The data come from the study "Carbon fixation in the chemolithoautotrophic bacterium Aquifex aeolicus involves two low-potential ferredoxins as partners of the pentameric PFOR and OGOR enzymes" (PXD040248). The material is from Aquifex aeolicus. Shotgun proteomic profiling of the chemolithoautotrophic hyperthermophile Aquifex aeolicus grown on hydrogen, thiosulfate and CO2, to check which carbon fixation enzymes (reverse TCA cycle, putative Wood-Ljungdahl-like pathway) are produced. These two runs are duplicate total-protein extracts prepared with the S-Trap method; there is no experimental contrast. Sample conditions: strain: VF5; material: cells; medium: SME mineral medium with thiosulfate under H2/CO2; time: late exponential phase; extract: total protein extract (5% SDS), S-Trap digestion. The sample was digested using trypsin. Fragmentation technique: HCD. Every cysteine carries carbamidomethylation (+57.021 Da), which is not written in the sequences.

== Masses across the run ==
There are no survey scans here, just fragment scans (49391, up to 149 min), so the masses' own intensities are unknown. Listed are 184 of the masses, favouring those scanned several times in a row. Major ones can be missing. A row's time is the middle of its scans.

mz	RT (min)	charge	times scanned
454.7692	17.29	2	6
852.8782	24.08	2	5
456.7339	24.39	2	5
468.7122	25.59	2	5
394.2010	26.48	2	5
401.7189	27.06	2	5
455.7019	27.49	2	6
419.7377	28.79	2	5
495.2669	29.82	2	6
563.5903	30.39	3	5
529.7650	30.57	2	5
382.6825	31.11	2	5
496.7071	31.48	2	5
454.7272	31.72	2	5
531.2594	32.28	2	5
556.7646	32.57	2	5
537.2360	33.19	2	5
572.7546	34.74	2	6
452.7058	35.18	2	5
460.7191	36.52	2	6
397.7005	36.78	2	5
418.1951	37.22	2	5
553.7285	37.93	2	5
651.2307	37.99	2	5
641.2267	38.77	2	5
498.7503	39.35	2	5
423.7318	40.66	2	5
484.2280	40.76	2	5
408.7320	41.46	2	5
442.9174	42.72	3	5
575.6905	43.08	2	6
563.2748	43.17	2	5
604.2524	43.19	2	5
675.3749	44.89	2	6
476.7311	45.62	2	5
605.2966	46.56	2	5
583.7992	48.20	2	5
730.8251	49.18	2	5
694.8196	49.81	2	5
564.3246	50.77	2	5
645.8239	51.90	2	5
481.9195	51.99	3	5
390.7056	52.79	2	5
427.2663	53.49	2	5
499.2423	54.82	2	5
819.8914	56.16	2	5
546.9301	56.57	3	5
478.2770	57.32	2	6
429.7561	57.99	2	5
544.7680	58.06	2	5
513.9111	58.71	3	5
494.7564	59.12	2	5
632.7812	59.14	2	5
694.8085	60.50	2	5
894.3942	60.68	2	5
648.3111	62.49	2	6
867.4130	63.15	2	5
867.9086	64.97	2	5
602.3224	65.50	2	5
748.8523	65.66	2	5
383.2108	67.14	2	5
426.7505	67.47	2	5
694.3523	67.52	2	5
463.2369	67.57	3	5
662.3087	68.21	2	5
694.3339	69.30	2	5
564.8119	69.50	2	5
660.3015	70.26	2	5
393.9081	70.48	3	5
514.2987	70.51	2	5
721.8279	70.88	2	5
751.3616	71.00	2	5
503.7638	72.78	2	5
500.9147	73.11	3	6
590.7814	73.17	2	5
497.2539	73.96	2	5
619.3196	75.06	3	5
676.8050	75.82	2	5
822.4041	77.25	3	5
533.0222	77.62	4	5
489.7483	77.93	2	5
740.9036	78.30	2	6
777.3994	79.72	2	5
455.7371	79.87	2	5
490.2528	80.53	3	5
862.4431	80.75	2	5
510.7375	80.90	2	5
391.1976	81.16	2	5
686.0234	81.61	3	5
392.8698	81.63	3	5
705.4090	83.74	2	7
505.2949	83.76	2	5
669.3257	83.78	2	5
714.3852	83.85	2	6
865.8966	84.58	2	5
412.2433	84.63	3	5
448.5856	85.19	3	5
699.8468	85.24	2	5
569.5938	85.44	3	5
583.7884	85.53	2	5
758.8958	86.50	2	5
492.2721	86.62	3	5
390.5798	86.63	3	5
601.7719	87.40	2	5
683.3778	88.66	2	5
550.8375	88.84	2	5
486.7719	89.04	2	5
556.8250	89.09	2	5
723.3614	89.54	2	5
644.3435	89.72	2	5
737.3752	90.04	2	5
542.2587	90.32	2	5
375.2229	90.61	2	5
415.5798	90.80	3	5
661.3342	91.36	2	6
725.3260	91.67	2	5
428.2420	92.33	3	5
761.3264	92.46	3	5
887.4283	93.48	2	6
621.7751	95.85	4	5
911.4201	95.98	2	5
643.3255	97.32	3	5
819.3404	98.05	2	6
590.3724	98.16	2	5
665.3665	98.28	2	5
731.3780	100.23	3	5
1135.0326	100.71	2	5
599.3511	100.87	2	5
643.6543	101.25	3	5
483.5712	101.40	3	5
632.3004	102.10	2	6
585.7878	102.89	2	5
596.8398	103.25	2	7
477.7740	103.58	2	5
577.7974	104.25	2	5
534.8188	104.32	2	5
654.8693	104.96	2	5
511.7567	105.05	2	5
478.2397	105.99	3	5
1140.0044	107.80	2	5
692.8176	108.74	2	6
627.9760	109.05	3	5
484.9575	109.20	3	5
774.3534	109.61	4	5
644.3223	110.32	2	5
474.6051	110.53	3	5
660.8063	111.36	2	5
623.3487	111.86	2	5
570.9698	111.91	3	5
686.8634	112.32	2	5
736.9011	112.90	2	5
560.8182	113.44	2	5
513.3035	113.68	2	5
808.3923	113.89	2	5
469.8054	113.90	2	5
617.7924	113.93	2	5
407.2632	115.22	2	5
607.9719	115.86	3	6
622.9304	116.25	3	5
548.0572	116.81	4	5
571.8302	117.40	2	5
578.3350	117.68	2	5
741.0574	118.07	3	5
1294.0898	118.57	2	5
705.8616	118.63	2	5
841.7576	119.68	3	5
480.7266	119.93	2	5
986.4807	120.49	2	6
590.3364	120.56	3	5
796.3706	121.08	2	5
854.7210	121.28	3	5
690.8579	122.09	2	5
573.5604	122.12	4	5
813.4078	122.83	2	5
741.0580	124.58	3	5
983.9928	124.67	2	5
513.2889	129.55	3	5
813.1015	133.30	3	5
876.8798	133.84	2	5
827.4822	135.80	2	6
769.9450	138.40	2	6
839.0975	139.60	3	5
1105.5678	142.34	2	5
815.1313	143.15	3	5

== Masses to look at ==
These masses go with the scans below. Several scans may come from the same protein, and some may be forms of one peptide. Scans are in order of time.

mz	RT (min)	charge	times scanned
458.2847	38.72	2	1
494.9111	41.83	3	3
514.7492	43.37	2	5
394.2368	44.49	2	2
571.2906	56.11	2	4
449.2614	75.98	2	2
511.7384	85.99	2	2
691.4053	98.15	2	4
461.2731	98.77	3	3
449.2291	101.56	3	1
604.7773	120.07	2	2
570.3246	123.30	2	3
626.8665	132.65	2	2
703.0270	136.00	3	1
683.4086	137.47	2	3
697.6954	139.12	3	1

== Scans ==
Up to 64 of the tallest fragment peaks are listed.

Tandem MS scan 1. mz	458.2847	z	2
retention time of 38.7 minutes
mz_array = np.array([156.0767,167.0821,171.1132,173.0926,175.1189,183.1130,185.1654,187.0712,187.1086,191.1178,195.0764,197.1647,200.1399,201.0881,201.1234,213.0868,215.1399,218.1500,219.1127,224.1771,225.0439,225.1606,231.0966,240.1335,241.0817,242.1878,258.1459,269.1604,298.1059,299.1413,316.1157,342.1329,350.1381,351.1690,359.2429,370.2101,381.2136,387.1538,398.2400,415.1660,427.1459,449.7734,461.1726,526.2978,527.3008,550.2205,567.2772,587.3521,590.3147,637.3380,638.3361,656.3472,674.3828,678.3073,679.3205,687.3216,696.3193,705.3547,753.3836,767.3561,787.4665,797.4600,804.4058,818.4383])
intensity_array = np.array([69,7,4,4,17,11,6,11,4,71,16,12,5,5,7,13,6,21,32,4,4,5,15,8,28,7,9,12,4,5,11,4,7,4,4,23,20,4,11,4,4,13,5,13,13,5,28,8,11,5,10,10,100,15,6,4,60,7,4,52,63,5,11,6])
Peaks accounted for: y1 at 175.1189, y3 at 359.2429, y5 at 587.3521, y6 at 674.3828, y7 at 787.4665, b2 at 242.1878, b2-H2O at 224.1771, b2-NH3 at 225.1606, p-NH3++ at 449.7734
Match: KLSEVIAR
Assignment confidence: probable
Protein: Succinyl-CoA ligase beta subunit (sucC1, O67330)

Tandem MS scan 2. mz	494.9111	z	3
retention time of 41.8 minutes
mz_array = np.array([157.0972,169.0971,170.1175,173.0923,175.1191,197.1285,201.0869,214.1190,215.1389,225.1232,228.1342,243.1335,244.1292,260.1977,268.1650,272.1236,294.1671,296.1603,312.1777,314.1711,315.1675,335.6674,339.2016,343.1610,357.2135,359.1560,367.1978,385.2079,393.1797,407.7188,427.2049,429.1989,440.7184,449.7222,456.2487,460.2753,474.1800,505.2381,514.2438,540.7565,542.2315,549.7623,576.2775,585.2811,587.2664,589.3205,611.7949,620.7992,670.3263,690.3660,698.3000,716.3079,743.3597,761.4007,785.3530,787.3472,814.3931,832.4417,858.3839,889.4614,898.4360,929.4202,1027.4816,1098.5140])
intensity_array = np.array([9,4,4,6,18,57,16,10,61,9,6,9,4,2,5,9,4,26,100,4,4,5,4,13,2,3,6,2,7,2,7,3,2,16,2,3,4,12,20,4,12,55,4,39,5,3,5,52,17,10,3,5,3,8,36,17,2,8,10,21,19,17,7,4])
Peaks accounted for: y1 at 175.1191, y2 at 312.1777, y3 at 427.2049, y4 at 542.2315, y5 at 670.3263, y5++ at 335.6674, y6 at 785.3530, y6++ at 393.1797, y7 at 898.4360, y7++ at 449.7222, y8 at 1027.4816, y8++ at 514.2438, y9 at 1098.5140, y9++ at 549.7623, y11++ at 620.7992, b2 at 243.1335, b3 at 314.1711, b4 at 385.2079, b5 at 456.2487, y2-H2O at 294.1671, y7-H2O++ at 440.7184, y8-H2O++ at 505.2381, y9-H2O++ at 540.7565, y10-H2O++ at 576.2775, y11-H2O++ at 611.7949, b2-H2O at 225.1232, b3-H2O at 296.1603, b4-H2O at 367.1978, a2 at 215.1389, a4 at 357.2135, AE-CO internal at 173.0923, AE internal at 201.0869, AAA internal at 214.1190, DK internal at 244.1292, AAE internal at 272.1236, AAAE internal at 343.1610, DKD internal at 359.1560, AEID internal at 429.1989, DKDD internal at 474.1800
Match: EIAAAEIDKDDHR
Assignment confidence: confident
Protein: Succinyl-CoA ligase beta subunit (sucC1, O67330)
Likely co-fragmented peptide: VGAATEAELK/2 at m/z 494.77, with b2 at 157.0972, b3 at 228.1342, y2 at 260.1977, y4 at 460.2753, y5 at 589.3205, y6 at 690.3660, y7 at 761.4007, y8 at 832.4417, y9 at 889.4614

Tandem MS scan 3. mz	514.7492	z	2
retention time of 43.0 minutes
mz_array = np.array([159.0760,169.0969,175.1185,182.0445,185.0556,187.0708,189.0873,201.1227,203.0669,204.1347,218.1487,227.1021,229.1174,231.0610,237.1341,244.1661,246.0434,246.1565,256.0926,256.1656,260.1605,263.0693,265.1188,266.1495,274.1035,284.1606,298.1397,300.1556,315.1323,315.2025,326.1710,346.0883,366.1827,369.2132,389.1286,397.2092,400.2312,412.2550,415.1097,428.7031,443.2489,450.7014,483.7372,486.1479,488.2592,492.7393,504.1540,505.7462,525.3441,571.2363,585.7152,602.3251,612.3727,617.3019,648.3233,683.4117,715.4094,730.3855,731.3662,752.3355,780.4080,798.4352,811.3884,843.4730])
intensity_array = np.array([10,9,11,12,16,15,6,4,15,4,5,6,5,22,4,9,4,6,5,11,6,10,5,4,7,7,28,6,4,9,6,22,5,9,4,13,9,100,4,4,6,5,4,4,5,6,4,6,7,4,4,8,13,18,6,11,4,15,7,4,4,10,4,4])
Peaks accounted for: y2 at 218.1487, y3 at 315.2025, y4 at 412.2550, y5 at 525.3441, y6 at 612.3727, y7 at 683.4117, y8 at 798.4352, b2 at 231.0610, b3 at 346.0883, b5 at 504.1540, y2-NH3 at 201.1227, b5-H2O at 486.1479, a2 at 203.0669, p-H2O++ at 505.7462, DAS-H2O internal at 256.0926, PPA internal at 266.1495, DAS internal at 274.1035, ASIP internal at 369.2132, DDAS internal at 389.1286
Match: DDDASIPPAK
Assignment confidence: confident
Protein: Succinyl-CoA ligase beta subunit (sucC1, O67330)

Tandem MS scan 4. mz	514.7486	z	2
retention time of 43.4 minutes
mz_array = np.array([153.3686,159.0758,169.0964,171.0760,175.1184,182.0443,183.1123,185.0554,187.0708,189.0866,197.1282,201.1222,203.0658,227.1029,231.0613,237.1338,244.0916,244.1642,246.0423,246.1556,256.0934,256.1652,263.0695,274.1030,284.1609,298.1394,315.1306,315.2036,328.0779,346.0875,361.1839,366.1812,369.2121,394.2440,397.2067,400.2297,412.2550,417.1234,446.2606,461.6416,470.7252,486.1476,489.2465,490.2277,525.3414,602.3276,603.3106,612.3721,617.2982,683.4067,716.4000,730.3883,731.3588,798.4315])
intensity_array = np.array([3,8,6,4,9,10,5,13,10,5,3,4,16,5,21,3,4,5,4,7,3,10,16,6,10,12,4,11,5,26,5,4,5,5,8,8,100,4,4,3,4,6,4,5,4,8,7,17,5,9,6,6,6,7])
The same precursor as scan 3 and at about the same time. Shared peaks include scan 3's b2, b3, y3, y4, y5, y6, y7 and y8.
Peaks accounted for: y3 at 315.2036, y4 at 412.2550, y5 at 525.3414, y6 at 612.3721, y7 at 683.4067, y8 at 798.4315, b2 at 231.0613, b3 at 346.0875, b4 at 417.1234, y2-NH3 at 201.1222, y4-H2O at 394.2440, b3-H2O at 328.0779, b5-H2O at 486.1476, a2 at 203.0658, AS internal at 159.0758, PA internal at 169.0964, DA internal at 187.0708, DAS-H2O internal at 256.0934, DAS internal at 274.1030, ASIP internal at 369.2121
Match: DDDASIPPAK
Assignment confidence: confident
Protein: Succinyl-CoA ligase beta subunit (sucC1, O67330)

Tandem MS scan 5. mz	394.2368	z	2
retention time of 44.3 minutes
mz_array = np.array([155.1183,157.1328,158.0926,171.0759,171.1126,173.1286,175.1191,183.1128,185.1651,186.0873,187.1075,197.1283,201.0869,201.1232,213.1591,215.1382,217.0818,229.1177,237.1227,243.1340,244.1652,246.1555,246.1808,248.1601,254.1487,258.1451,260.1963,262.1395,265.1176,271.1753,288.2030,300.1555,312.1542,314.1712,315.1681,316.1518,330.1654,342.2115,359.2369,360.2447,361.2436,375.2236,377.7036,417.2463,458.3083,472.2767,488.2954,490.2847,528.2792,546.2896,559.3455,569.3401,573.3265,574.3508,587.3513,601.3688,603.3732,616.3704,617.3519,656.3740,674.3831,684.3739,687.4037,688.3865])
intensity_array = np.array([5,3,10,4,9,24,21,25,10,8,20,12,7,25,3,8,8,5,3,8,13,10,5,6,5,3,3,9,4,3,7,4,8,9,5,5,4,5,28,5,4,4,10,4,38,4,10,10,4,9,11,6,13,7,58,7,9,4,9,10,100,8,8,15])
Relative to scan 1, this peptide measures about 128.10 Da lighter. Shared peaks include that scan's y1, y3, y5 and y6.
Peaks accounted for: y1 at 175.1191, y2 at 246.1555, y3 at 359.2369, y4 at 458.3083, y5 at 587.3513, y6 at 674.3831, b2 at 201.1232, b3 at 330.1654, y1-NH3 at 158.0926, y3-NH3 at 342.2115, y5-H2O at 569.3401, y6-H2O at 656.3740, b2-H2O at 183.1128, b3-H2O at 312.1542, a2 at 173.1286, VI-CO internal at 185.1651, VI internal at 213.1591, SE internal at 217.0818, EV internal at 229.1177, SEV internal at 316.1518
Match: LSEVIAR
Assignment confidence: confident
Protein: Succinyl-CoA ligase beta subunit (sucC1, O67330)

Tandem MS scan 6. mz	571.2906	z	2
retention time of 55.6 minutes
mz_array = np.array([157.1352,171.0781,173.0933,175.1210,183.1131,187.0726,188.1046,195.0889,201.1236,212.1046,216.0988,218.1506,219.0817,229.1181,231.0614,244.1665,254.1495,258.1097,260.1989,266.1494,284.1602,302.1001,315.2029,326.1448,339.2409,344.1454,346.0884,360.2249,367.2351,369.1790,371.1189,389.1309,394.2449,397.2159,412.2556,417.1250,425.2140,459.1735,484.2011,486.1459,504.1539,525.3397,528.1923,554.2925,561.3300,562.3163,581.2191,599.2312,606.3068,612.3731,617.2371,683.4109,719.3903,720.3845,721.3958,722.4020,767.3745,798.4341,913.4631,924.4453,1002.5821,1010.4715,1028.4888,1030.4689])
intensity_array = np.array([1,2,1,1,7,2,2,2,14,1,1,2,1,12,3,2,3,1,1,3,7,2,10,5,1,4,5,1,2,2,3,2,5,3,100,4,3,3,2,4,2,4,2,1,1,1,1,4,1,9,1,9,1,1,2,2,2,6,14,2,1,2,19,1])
Relative to scan 3, this peptide measures about 113.08 Da heavier. The peaks in common include that scan's y2, y3, y4, y5, y6, y7 and y8. Moved by the same mass: scan 3's b2 to 344.1454 (b3 here), b3 to 459.1735 (b4 here), b5 to 617.2371 (b6 here).
Peaks accounted for: y2 at 218.1506, y3 at 315.2029, y4 at 412.2556, y5 at 525.3397, y6 at 612.3731, y7 at 683.4109, y8 at 798.4341, y9 at 913.4631, y10 at 1028.4888, b2 at 229.1181, b3 at 344.1454, b4 at 459.1735, b6 at 617.2371, y4-H2O at 394.2449, y10-H2O at 1010.4715, b6-H2O at 599.2312, a2 at 201.1236, DA internal at 187.0726, DD internal at 231.0614, PPA internal at 266.1494, DDA internal at 302.1001, DDD internal at 346.0884, DDAS internal at 389.1309, DDDA internal at 417.1250
Match: IDDDASIPPAK
Assignment confidence: confident
Protein: Succinyl-CoA ligase beta subunit (sucC1, O67330)

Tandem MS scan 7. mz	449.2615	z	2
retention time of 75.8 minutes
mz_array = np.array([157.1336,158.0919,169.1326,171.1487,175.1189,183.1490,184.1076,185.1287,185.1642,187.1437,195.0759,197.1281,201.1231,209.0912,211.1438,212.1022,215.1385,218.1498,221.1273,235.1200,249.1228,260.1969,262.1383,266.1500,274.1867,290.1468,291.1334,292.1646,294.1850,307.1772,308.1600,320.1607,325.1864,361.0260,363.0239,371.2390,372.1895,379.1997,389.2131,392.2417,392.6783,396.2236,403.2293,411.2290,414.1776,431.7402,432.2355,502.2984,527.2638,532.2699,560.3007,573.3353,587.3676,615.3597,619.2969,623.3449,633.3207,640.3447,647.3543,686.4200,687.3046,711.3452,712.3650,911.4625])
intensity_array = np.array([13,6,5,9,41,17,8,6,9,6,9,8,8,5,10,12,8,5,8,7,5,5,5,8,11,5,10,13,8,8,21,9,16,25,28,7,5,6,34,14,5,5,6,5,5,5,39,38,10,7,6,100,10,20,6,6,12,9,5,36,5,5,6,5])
Peaks accounted for: y1 at 175.1189, y2 at 290.1468, y3 at 389.2131, y4 at 502.2984, y5 at 573.3353, y6 at 686.4200, y7++ at 392.2417, b2 at 212.1022, b3 at 325.1864, b4 at 396.2236, y1-NH3 at 158.0919, y3-NH3 at 372.1895, b2-NH3 at 195.0759, b3-H2O at 307.1772, b3-NH3 at 308.1600, b4-NH3 at 379.1997, a2 at 184.1076, LA-CO internal at 157.1336, PL-CO internal at 183.1490, LA internal at 185.1287, PL internal at 211.1438
Match: NPLAIVDR
Assignment confidence: confident
Protein: Succinyl-CoA ligase beta subunit (sucC1, O67330)

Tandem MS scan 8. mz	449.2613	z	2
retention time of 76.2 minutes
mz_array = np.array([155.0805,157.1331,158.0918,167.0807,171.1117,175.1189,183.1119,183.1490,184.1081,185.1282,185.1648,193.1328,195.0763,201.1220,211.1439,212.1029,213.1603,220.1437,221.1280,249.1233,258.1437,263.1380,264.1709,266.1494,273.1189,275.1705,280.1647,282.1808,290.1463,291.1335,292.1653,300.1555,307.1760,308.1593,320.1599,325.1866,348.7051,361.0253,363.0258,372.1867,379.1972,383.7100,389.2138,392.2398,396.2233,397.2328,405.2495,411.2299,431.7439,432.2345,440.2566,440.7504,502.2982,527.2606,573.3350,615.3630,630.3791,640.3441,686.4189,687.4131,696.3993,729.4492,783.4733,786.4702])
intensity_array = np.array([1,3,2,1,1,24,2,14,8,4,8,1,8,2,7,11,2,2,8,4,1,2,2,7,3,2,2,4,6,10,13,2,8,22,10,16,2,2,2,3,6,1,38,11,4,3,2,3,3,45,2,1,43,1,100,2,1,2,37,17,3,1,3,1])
Same precursor as scan 7 and at about the same time. Shared peaks include that scan's b4, y1, y2, y3, y4, y5, y6 and y7++.
Peaks accounted for: y1 at 175.1189, y2 at 290.1463, y3 at 389.2138, y4 at 502.2982, y5 at 573.3350, y6 at 686.4189, y7 at 783.4733, y7++ at 392.2398, b2 at 212.1029, b3 at 325.1866, b4 at 396.2233, y1-NH3 at 158.0918, y2-NH3 at 273.1189, y3-NH3 at 372.1867, b2-NH3 at 195.0763, b3-H2O at 307.1760, b3-NH3 at 308.1593, b4-NH3 at 379.1972, a2 at 184.1081, p-H2O++ at 440.2566, p-NH3++ at 440.7504, LA-CO internal at 157.1331, PL-CO internal at 183.1490, LA internal at 185.1282, IV-CO internal at 185.1648, PL internal at 211.1439, IV internal at 213.1603, PLA internal at 282.1808
Match: NPLAIVDR
Assignment confidence: confident
Protein: Succinyl-CoA ligase beta subunit (sucC1, O67330)

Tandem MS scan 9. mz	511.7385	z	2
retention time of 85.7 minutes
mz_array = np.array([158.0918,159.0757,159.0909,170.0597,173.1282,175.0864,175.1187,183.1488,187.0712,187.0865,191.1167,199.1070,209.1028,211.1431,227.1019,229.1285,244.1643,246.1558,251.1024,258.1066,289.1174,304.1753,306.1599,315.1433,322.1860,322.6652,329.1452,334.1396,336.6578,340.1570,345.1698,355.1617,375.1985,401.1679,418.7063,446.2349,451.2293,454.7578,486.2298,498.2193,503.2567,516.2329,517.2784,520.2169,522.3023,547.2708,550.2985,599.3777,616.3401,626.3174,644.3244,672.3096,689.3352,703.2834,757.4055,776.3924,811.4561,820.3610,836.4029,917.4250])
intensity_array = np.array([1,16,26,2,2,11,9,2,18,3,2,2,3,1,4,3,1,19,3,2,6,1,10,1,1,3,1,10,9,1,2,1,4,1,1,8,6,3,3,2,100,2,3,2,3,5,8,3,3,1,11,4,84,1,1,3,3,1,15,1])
Peaks accounted for: y1 at 175.1187, y2 at 246.1558, y3 at 375.1985, y4 at 446.2349, y5 at 503.2567, y6 at 689.3352, y6++ at 345.1698, y7 at 836.4029, y7++ at 418.7063, b2 at 187.0712, b3 at 334.1396, b4 at 520.2169, y1-NH3 at 158.0918, y2-NH3 at 229.1285, y5-NH3 at 486.2298, y6-NH3 at 672.3096, y6-NH3++ at 336.6578, a2 at 159.0757, GAE internal at 258.1066, WGA internal at 315.1433, GAEA internal at 329.1452, imm(W) at 159.0909
Match: DAFWGAEAR
Assignment confidence: confident
Protein: Succinyl-CoA ligase beta subunit (sucC1, O67330)

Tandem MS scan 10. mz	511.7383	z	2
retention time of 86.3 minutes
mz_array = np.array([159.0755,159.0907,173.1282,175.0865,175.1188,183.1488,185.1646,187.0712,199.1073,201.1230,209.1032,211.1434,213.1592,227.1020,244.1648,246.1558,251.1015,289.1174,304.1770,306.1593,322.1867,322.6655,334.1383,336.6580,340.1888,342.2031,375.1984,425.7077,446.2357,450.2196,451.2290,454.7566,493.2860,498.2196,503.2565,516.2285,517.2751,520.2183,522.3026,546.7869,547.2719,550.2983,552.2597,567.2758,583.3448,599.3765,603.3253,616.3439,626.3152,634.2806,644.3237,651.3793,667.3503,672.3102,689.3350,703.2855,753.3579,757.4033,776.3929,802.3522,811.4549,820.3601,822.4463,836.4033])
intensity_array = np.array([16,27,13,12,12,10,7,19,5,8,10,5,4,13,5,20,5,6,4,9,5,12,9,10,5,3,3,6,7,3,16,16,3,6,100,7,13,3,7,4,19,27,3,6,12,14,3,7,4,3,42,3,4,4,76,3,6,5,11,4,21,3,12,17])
The same precursor as scan 9. Recurring here: scan 9's b4, y1, y2, y3, y4, y5, y6 and y7.
Peaks accounted for: y1 at 175.1188, y2 at 246.1558, y3 at 375.1984, y4 at 446.2357, y5 at 503.2565, y6 at 689.3350, y7 at 836.4033, b2 at 187.0712, b3 at 334.1383, b4 at 520.2183, y6-NH3 at 672.3102, y6-NH3++ at 336.6580, a2 at 159.0755, imm(W) at 159.0907
Match: DAFWGAEAR
Assignment confidence: confident
Protein: Succinyl-CoA ligase beta subunit (sucC1, O67330)

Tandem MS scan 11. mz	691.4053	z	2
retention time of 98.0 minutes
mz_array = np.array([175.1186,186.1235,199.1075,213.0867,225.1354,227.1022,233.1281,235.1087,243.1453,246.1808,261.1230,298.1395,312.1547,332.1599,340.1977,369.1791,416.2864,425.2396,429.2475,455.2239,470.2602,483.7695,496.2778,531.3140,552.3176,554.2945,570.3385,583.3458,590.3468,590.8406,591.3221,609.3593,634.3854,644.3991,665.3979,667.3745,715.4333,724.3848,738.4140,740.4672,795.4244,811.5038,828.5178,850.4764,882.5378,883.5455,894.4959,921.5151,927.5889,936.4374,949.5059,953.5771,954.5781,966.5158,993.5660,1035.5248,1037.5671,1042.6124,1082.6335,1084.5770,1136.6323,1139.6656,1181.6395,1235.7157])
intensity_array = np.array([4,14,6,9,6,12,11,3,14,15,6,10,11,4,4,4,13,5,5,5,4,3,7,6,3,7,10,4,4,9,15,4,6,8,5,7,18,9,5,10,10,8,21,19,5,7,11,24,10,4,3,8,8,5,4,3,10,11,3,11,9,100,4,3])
Peaks accounted for: y2 at 246.1808, y4 at 416.2864, y5 at 531.3140, y6 at 644.3991, y7 at 715.4333, y8 at 828.5178, y9 at 927.5889, y10 at 1042.6124, y11 at 1139.6656, y11++ at 570.3385, y12++ at 634.3854, b3 at 243.1453, b4 at 340.1977, b5 at 455.2239, b6 at 554.2945, b7 at 667.3745, b8 at 738.4140, b10 at 966.5158, b10++ at 483.7695, b11 at 1037.5671, b12 at 1136.6323, b3-H2O at 225.1354, b10-NH3 at 949.5059, GK internal at 186.1235, PD internal at 213.0867, PDV internal at 312.1547, PDVL internal at 425.2396, PDVLA internal at 496.2778, PDVLAL internal at 609.3593
Match: GGKPDVLALDAVVK
Assignment confidence: confident
Protein: Succinyl-CoA ligase beta subunit (sucC1, O67330)

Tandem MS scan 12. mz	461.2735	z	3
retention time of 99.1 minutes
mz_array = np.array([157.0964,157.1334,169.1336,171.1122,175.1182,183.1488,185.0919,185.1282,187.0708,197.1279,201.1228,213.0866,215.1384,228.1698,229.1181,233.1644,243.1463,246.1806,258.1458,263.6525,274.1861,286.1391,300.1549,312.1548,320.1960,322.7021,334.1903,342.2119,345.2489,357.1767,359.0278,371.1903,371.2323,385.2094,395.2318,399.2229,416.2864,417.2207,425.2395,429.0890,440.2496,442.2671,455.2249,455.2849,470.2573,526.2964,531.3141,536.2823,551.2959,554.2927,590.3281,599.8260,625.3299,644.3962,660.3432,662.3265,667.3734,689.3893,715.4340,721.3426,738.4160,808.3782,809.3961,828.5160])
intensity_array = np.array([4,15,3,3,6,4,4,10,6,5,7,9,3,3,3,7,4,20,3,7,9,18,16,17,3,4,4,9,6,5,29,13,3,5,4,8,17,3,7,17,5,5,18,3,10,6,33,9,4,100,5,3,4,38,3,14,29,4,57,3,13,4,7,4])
The same neutral mass as scan 11, at another charge. Shared peaks include that scan's b7, b8, y2, y4, y5, y6, y7 and y8.
Peaks accounted for: y2 at 246.1806, y3 at 345.2489, y4 at 416.2864, y5 at 531.3141, y6 at 644.3962, y6++ at 322.7021, y7 at 715.4340, y8 at 828.5160, y13+++ at 442.2671, b3 at 243.1463, b5 at 455.2249, b6 at 554.2927, b7 at 667.3734, b7++ at 334.1903, b8 at 738.4160, y2-H2O at 228.1698, b6-H2O at 536.2823, a6 at 526.2964, LA-CO internal at 157.1334, AV internal at 171.1122, PD-CO internal at 185.0919, LA internal at 185.1282, DA internal at 187.0708, LD-CO internal at 201.1228, PD internal at 213.0866, LD internal at 229.1181, DAV internal at 286.1391, ALD internal at 300.1549, PDV internal at 312.1548, ALDA internal at 371.1903, DAVV internal at 385.2094, DVLA internal at 399.2229, PDVL internal at 425.2395, KPDV internal at 440.2496
Match: GGKPDVLALDAVVK
Assignment confidence: confident
Protein: Succinyl-CoA ligase beta subunit (sucC1, O67330)

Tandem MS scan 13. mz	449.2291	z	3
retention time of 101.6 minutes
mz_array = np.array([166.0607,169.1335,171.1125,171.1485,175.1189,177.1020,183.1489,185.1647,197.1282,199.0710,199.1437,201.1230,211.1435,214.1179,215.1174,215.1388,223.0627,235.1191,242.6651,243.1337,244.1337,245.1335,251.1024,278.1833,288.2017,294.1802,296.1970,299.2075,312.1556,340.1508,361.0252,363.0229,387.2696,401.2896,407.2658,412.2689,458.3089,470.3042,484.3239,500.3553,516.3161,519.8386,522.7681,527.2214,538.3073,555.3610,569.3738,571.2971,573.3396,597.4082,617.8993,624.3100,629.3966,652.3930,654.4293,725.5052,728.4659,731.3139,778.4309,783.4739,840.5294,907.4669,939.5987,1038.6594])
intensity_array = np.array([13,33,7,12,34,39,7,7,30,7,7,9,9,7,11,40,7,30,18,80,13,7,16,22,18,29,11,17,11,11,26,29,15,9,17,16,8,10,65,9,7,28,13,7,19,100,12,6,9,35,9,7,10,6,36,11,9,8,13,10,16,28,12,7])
Peaks accounted for: y1 at 175.1189, y2 at 288.2017, y3 at 387.2696, y4 at 484.3239, y4++ at 242.6651, y6 at 778.4309, y7 at 907.4669, y8++ at 522.7681, y9++ at 571.2971, b6 at 731.3139, a2 at 177.1020, PHEY internal at 527.2214
Match: GFPHEYMPVLR
Assignment confidence: confident
Protein: Succinyl-CoA ligase beta subunit (sucC1, O67330)

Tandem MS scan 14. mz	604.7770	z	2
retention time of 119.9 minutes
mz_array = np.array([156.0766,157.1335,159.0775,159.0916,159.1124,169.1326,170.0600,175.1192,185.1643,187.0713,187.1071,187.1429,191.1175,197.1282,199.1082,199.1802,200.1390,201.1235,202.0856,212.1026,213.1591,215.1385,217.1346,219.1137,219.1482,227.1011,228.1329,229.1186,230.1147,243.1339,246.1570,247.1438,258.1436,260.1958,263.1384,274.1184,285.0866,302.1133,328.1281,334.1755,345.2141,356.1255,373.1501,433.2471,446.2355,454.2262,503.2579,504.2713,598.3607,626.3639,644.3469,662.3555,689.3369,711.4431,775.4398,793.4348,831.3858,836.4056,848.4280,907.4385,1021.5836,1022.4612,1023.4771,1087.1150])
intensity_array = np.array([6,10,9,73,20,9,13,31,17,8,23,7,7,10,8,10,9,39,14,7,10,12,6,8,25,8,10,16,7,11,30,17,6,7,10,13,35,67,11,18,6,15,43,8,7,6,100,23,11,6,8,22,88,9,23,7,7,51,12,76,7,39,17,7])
Compared with scan 9, this peptide measures about 186.08 Da heavier. The peaks in common include that scan's y1, y2, y4, y5, y6 and y7. Moved by the same mass: that scan's b2 to 373.1501 (b3 here).
Peaks accounted for: y1 at 175.1192, y2 at 246.1570, y4 at 446.2355, y5 at 503.2579, y6 at 689.3369, y7 at 836.4056, y8 at 907.4385, y8++ at 454.2262, y9 at 1022.4612, b2 at 302.1133, b3 at 373.1501, a2 at 274.1184, DA-CO internal at 159.0775, DA internal at 187.0713, AF-CO internal at 191.1175, AF internal at 219.1137, imm(W) at 159.0916
Match: WDAFWGAEAR
Assignment confidence: confident
Protein: Succinyl-CoA ligase beta subunit (sucC1, O67330)

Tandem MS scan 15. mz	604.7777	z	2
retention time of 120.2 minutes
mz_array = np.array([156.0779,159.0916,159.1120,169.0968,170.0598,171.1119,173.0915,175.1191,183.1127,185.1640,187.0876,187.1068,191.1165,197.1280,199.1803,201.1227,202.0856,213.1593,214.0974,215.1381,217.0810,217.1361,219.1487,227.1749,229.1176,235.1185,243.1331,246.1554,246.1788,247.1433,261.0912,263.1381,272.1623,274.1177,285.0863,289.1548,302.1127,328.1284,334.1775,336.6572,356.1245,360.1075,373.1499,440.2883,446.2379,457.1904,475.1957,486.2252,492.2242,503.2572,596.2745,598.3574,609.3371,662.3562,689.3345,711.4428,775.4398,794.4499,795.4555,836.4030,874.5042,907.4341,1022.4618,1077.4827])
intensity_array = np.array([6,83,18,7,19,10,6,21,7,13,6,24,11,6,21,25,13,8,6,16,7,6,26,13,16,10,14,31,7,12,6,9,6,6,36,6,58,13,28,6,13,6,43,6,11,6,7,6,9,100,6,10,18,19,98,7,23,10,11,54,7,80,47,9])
The same precursor as scan 14 and at about the same time. Shared peaks include scan 14's y1, y2, y4, y5, y6, y7, y8 and y9.
Peaks accounted for: y1 at 175.1191, y2 at 246.1554, y4 at 446.2379, y5 at 503.2572, y6 at 689.3345, y7 at 836.4030, y8 at 907.4341, y9 at 1022.4618, b2 at 302.1127, b3 at 373.1499, y5-NH3 at 486.2252, y6-NH3++ at 336.6572, a2 at 274.1177, imm(W) at 159.0916
Match: WDAFWGAEAR
Assignment confidence: confident
Protein: Succinyl-CoA ligase beta subunit (sucC1, O67330)

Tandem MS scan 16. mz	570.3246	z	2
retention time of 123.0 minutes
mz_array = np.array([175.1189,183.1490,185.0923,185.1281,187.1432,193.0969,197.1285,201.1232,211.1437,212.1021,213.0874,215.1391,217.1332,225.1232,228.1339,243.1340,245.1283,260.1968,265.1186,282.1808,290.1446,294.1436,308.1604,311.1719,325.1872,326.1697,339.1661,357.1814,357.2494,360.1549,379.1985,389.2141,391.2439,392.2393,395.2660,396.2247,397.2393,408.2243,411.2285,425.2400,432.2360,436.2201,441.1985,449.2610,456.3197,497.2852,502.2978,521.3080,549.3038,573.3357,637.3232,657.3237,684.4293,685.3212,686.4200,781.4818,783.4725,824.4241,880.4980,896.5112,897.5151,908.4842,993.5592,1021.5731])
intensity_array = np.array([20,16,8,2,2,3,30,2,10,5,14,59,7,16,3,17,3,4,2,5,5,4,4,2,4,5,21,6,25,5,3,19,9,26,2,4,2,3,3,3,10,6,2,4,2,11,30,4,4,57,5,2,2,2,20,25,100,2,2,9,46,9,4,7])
Compared with scan 7, the neutral mass is about 242.13 Da heavier. The peaks in common include that scan's y1, y2, y3, y4, y5, y6 and y7++.
Peaks accounted for: y1 at 175.1189, y2 at 290.1446, y3 at 389.2141, y4 at 502.2978, y5 at 573.3357, y6 at 686.4200, y7 at 783.4725, y7++ at 392.2393, y8 at 897.5151, y8++ at 449.2610, b2 at 243.1340, y9-NH3++ at 497.2852, b2-H2O at 225.1232, b3-H2O at 339.1661, b4-H2O at 436.2201, b5-H2O at 549.3038, a2 at 215.1391, PL-CO internal at 183.1490, LA internal at 185.1281, PL internal at 211.1437, NP internal at 212.1021, IN internal at 228.1339, PLA internal at 282.1808, INP internal at 325.1872, PLAI internal at 395.2660, NPLA internal at 396.2247
Match: EINPLAIVDR
Assignment confidence: confident
Protein: Succinyl-CoA ligase beta subunit (sucC1, O67330)

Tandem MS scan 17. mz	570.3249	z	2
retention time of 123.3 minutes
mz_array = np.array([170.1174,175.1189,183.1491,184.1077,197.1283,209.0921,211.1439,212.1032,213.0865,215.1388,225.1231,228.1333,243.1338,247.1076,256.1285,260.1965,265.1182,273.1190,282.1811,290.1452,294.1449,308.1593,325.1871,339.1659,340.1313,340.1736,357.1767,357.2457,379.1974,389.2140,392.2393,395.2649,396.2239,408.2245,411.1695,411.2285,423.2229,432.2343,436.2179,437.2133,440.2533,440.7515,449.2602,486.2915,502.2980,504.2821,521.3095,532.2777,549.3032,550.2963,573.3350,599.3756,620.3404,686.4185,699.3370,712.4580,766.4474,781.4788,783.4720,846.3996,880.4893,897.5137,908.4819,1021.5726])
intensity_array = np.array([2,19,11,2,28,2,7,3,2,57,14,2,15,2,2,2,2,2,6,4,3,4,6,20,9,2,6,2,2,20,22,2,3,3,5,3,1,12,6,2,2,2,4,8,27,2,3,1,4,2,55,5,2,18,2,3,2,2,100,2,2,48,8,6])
Same precursor as scan 16 and at about the same time. Recurring here: that scan's y3, y4, y5, y6, y7, y7++, y8 and y8++.
Peaks accounted for: y1 at 175.1189, y2 at 290.1452, y3 at 389.2140, y4 at 502.2980, y5 at 573.3350, y6 at 686.4185, y7 at 783.4720, y7++ at 392.2393, y8 at 897.5137, y8++ at 449.2602, b2 at 243.1338, b3 at 357.1767, y2-NH3 at 273.1190, y7-NH3 at 766.4474, y8-NH3 at 880.4893, y8-H2O++ at 440.2533, y8-NH3++ at 440.7515, b2-H2O at 225.1231, b3-H2O at 339.1659, b4-H2O at 436.2179, b5-H2O at 549.3032, b6-H2O at 620.3404, a2 at 215.1388, PL-CO internal at 183.1491, NP-CO internal at 184.1077, PL internal at 211.1439, NP internal at 212.1032, IN internal at 228.1333, PLA internal at 282.1811, INP internal at 325.1871, PLAI internal at 395.2649, NPLA internal at 396.2239
Match: EINPLAIVDR
Assignment confidence: confident
Protein: Succinyl-CoA ligase beta subunit (sucC1, O67330)

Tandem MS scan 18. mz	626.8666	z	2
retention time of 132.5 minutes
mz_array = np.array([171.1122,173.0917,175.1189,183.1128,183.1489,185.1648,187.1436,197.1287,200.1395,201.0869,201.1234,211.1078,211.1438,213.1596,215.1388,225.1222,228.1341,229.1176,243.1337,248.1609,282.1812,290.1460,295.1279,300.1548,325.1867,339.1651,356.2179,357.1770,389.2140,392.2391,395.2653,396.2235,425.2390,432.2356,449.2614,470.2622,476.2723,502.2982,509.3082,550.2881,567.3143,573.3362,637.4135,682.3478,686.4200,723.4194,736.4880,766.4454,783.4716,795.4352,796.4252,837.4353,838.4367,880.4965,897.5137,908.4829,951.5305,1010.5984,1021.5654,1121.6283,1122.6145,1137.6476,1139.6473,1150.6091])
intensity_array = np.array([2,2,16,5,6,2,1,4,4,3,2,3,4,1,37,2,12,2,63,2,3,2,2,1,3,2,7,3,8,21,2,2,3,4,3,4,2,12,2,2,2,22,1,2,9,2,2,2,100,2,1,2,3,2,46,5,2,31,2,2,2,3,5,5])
Compared with scan 17, this peptide measures about 113.08 Da heavier. The peaks in common include scan 17's y3, y4, y5, y6, y7, y7++, y8 and y8++. Moved by the same mass: scan 17's b2 to 356.2179 (b3 here), b3 to 470.2622 (b4 here).
Peaks accounted for: y1 at 175.1189, y2 at 290.1460, y3 at 389.2140, y4 at 502.2982, y5 at 573.3362, y6 at 686.4200, y7 at 783.4716, y7++ at 392.2391, y8 at 897.5137, y8++ at 449.2614, y9 at 1010.5984, y10 at 1139.6473, b2 at 243.1337, b3 at 356.2179, b4 at 470.2622, b5 at 567.3143, y7-NH3 at 766.4454, y8-NH3 at 880.4965, y10-H2O at 1121.6283, y10-NH3 at 1122.6145, b2-H2O at 225.1222, b5-NH3 at 550.2881, a2 at 215.1388, PL-CO internal at 183.1489, IV-CO internal at 185.1648, IN-CO internal at 200.1395, PL internal at 211.1438, IV internal at 213.1596, IN internal at 228.1341, PLA internal at 282.1812, INP internal at 325.1867, EIN-H2O internal at 339.1651, EIN internal at 357.1770, PLAI internal at 395.2653, NPLA internal at 396.2235
Match: LEINPLAIVDR
Assignment confidence: confident
Protein: Succinyl-CoA ligase beta subunit (sucC1, O67330)

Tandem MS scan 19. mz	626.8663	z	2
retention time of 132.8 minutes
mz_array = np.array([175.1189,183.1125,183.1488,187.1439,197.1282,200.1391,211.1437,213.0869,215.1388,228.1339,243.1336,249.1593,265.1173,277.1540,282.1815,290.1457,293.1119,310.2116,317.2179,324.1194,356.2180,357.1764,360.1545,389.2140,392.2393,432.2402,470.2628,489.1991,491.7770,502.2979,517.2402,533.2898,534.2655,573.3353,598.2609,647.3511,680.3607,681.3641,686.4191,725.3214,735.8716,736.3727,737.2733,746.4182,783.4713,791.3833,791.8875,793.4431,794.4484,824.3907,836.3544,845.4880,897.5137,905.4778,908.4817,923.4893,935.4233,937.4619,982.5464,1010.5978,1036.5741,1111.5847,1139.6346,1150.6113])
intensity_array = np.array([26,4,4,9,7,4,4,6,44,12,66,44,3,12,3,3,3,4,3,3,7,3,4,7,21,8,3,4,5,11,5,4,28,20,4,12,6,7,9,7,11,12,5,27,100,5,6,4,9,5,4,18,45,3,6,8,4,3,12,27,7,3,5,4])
The same precursor as scan 18 and at about the same time. Shared peaks include scan 18's y4, y5, y6, y7, y7++, y8, y9 and y10.
Peaks accounted for: y1 at 175.1189, y2 at 290.1457, y3 at 389.2140, y4 at 502.2979, y5 at 573.3353, y6 at 686.4191, y7 at 783.4713, y7++ at 392.2393, y8 at 897.5137, y9 at 1010.5978, y10 at 1139.6346, b2 at 243.1336, b3 at 356.2180, b4 at 470.2628, a2 at 215.1388, PL-CO internal at 183.1488, IN-CO internal at 200.1391, PL internal at 211.1437, IN internal at 228.1339, PLA internal at 282.1815, EIN internal at 357.1764
Match: LEINPLAIVDR
Assignment confidence: confident
Protein: Succinyl-CoA ligase beta subunit (sucC1, O67330)

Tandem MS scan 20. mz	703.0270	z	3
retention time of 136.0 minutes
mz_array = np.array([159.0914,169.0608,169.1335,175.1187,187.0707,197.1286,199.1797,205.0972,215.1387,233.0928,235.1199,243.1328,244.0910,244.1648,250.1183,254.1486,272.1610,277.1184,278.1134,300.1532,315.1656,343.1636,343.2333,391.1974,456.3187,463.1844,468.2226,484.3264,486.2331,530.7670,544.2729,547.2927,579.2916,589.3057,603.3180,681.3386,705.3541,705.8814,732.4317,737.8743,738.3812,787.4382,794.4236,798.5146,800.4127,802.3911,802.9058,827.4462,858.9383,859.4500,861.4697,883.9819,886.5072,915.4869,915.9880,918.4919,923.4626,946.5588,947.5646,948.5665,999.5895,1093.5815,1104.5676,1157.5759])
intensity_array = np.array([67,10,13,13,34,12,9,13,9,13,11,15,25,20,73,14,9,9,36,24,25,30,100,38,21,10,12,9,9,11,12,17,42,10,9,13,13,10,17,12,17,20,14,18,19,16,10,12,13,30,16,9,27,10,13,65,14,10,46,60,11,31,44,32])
Peaks accounted for: y1 at 175.1187, y4 at 484.3264, y6 at 794.4236, y7 at 923.4626, y8++ at 530.7670, y9 at 1157.5759, y9++ at 579.2916, y11++ at 681.3386, y12++ at 737.8743, y13++ at 802.3911, y14++ at 858.9383, y15++ at 915.4869, b2 at 278.1134, b3 at 391.1974, y9-CH4SO at 1093.5815, y9-CH4SO++ at 547.2927, y12-CH4SO++ at 705.8814, a2 at 250.1183, ELG internal at 300.1532, y12++ 13C at 738.3812, y15++ 13C at 915.9880
Match: NYLLELGFPHEYM(+15.99)PVLR
Assignment confidence: confident
Protein: Succinyl-CoA ligase beta subunit (sucC1, O67330)

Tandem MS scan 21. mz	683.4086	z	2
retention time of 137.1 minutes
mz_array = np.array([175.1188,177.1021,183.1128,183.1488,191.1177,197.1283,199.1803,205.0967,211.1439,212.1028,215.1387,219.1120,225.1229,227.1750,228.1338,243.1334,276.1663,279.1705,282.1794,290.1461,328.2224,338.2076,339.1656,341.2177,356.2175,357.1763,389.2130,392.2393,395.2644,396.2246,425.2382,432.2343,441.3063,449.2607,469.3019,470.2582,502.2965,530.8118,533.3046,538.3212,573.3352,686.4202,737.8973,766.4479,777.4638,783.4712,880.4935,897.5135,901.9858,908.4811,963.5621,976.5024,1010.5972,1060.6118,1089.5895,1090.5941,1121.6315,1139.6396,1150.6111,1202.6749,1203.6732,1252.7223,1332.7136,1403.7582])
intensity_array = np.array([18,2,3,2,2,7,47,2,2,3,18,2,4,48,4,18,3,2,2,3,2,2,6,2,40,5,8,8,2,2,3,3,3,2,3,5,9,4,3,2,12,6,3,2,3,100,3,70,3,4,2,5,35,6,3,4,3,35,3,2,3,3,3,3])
Compared with scan 18, this peptide measures about 113.08 Da heavier. Recurring here: that scan's y5, y6, y7, y7++, y8, y8++, y9 and y10. Moved by the same mass: scan 18's b2 to 356.2175 (b3 here), b3 to 469.3019 (b4 here).
Peaks accounted for: y1 at 175.1188, y2 at 290.1461, y3 at 389.2130, y4 at 502.2965, y5 at 573.3352, y6 at 686.4202, y7 at 783.4712, y7++ at 392.2393, y8 at 897.5135, y8++ at 449.2607, y9 at 1010.5972, y10 at 1139.6396, y11 at 1252.7223, b2 at 227.1750, b3 at 356.2175, b4 at 469.3019, y7-NH3 at 766.4479, y8-NH3 at 880.4935, y10-H2O at 1121.6315, b3-H2O at 338.2076, a2 at 199.1803, a3 at 328.2224, a4 at 441.3063, PL-CO internal at 183.1488, PL internal at 211.1439, NP internal at 212.1028, LE-CO internal at 215.1387, LE-H2O internal at 225.1229, IN internal at 228.1338, LE internal at 243.1334, PLA internal at 282.1794, EIN-H2O internal at 339.1656, EIN internal at 357.1763, PLAI internal at 395.2644, NPLA internal at 396.2246, LEIN internal at 470.2582
Match: LLEINPLAIVDR
Assignment confidence: confident
Protein: Succinyl-CoA ligase beta subunit (sucC1, O67330)

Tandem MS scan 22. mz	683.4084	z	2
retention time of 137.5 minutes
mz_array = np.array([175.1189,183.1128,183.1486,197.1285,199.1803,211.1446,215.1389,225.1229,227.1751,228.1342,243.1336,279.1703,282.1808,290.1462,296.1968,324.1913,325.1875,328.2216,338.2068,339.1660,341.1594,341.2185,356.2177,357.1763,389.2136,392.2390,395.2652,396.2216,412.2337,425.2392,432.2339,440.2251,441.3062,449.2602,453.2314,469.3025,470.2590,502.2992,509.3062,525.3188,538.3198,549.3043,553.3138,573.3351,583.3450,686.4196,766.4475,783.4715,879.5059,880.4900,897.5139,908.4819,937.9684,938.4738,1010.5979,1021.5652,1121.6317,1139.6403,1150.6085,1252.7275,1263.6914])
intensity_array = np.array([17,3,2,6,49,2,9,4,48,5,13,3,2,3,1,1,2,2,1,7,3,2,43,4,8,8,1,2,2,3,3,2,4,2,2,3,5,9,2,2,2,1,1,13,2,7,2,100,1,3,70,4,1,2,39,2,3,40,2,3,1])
Same precursor as scan 21 and at about the same time. Shared peaks include scan 21's y6, y7, y7++, y8, y8++, y9, y10 and y11.
Peaks accounted for: y1 at 175.1189, y2 at 290.1462, y3 at 389.2136, y4 at 502.2992, y5 at 573.3351, y6 at 686.4196, y7 at 783.4715, y7++ at 392.2390, y8 at 897.5139, y8++ at 449.2602, y9 at 1010.5979, y10 at 1139.6403, y11 at 1252.7275, b2 at 227.1751, b3 at 356.2177, b4 at 469.3025, b5 at 583.3450, y7-NH3 at 766.4475, y8-H2O at 879.5059, y8-NH3 at 880.4900, y10-H2O at 1121.6317, b3-H2O at 338.2068, a2 at 199.1803, a3 at 328.2216, a4 at 441.3062, PL-CO internal at 183.1486, PL internal at 211.1446, LE-CO internal at 215.1389, LE-H2O internal at 225.1229, IN internal at 228.1342, LE internal at 243.1336, PLA internal at 282.1808, INP internal at 325.1875, EIN-H2O internal at 339.1660, EIN internal at 357.1763, PLAI internal at 395.2652, NPLA internal at 396.2216, LEIN internal at 470.2590
Match: LLEINPLAIVDR
Assignment confidence: confident
Protein: Succinyl-CoA ligase beta subunit (sucC1, O67330)

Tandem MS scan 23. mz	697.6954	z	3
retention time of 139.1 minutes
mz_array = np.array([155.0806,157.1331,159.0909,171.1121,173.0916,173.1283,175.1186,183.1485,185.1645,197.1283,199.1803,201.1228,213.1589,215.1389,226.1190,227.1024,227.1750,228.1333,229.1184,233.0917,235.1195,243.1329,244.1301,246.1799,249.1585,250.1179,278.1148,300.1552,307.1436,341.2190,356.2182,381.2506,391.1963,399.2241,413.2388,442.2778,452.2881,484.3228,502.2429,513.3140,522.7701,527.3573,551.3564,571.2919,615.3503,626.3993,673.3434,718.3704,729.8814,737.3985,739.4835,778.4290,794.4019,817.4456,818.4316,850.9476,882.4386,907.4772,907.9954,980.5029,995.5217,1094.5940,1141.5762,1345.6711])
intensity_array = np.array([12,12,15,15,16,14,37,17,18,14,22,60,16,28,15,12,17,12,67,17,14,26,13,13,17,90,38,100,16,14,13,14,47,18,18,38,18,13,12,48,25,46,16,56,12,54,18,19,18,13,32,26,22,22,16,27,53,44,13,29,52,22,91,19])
Relative to scan 20, this peptide measures about 15.99 Da lighter. Recurring here: scan 20's b2, b3, y1 and y4. Shifted by that mass, divided by the ion's charge: that scan's y6 to 778.4290, y7 to 907.4772, y8++ to 522.7701, y9 to 1141.5762, y9++ to 571.2919.
Peaks accounted for: y1 at 175.1186, y4 at 484.3228, y6 at 778.4290, y7 at 907.4772, y8++ at 522.7701, y9 at 1141.5762, y9++ at 571.2919, y11 at 1345.6711, y11++ at 673.3434, y12++ at 729.8814, y13++ at 794.4019, y14++ at 850.9476, b2 at 278.1148, b3 at 391.1963, y16-NH3++ at 980.5029, a2 at 250.1179, LLE internal at 356.2182, LELG internal at 413.2388
Match: NYLLELGFPHEYMPVLR
Assignment confidence: confident
Protein: Succinyl-CoA ligase beta subunit (sucC1, O67330)
Likely co-fragmented peptide: DLAVLGLEYLCK/2 at m/z 697.37, with b2 at 229.1184, b3 at 300.1552, y2 at 307.1436, b4 at 399.2241, y7 at 882.4386, y8 at 995.5217, y9 at 1094.5940

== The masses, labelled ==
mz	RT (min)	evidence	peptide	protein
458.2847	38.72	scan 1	KLSEVIAR	sucC1
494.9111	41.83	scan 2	EIAAAEIDKDDHR	sucC1
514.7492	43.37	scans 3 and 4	DDDASIPPAK	sucC1
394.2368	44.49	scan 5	LSEVIAR	sucC1
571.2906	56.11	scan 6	IDDDASIPPAK	sucC1
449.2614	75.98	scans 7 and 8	NPLAIVDR	sucC1
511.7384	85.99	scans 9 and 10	DAFWGAEAR	sucC1
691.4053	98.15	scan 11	GGKPDVLALDAVVK	sucC1
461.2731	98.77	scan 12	GGKPDVLALDAVVK	sucC1
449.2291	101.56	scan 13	GFPHEYMPVLR	sucC1
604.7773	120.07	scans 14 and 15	WDAFWGAEAR	sucC1
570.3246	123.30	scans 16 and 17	EINPLAIVDR	sucC1
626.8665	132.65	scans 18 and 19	LEINPLAIVDR	sucC1
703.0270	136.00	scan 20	NYLLELGFPHEYM(+15.99)PVLR	sucC1
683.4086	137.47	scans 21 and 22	LLEINPLAIVDR	sucC1
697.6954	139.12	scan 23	NYLLELGFPHEYMPVLR	sucC1

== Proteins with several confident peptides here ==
- Scans 1, 2, 3, 4, 5, 6, 7, 8, 9, 10, 11, 12, 13, 14, 15, 16, 17, 18, 19, 20, 21, 22 and 23: 14 peptides of Succinyl-CoA ligase beta subunit (sucC1, O67330). These scans cover residues 152-176, 178-224 and 240-252 of its 436 residues.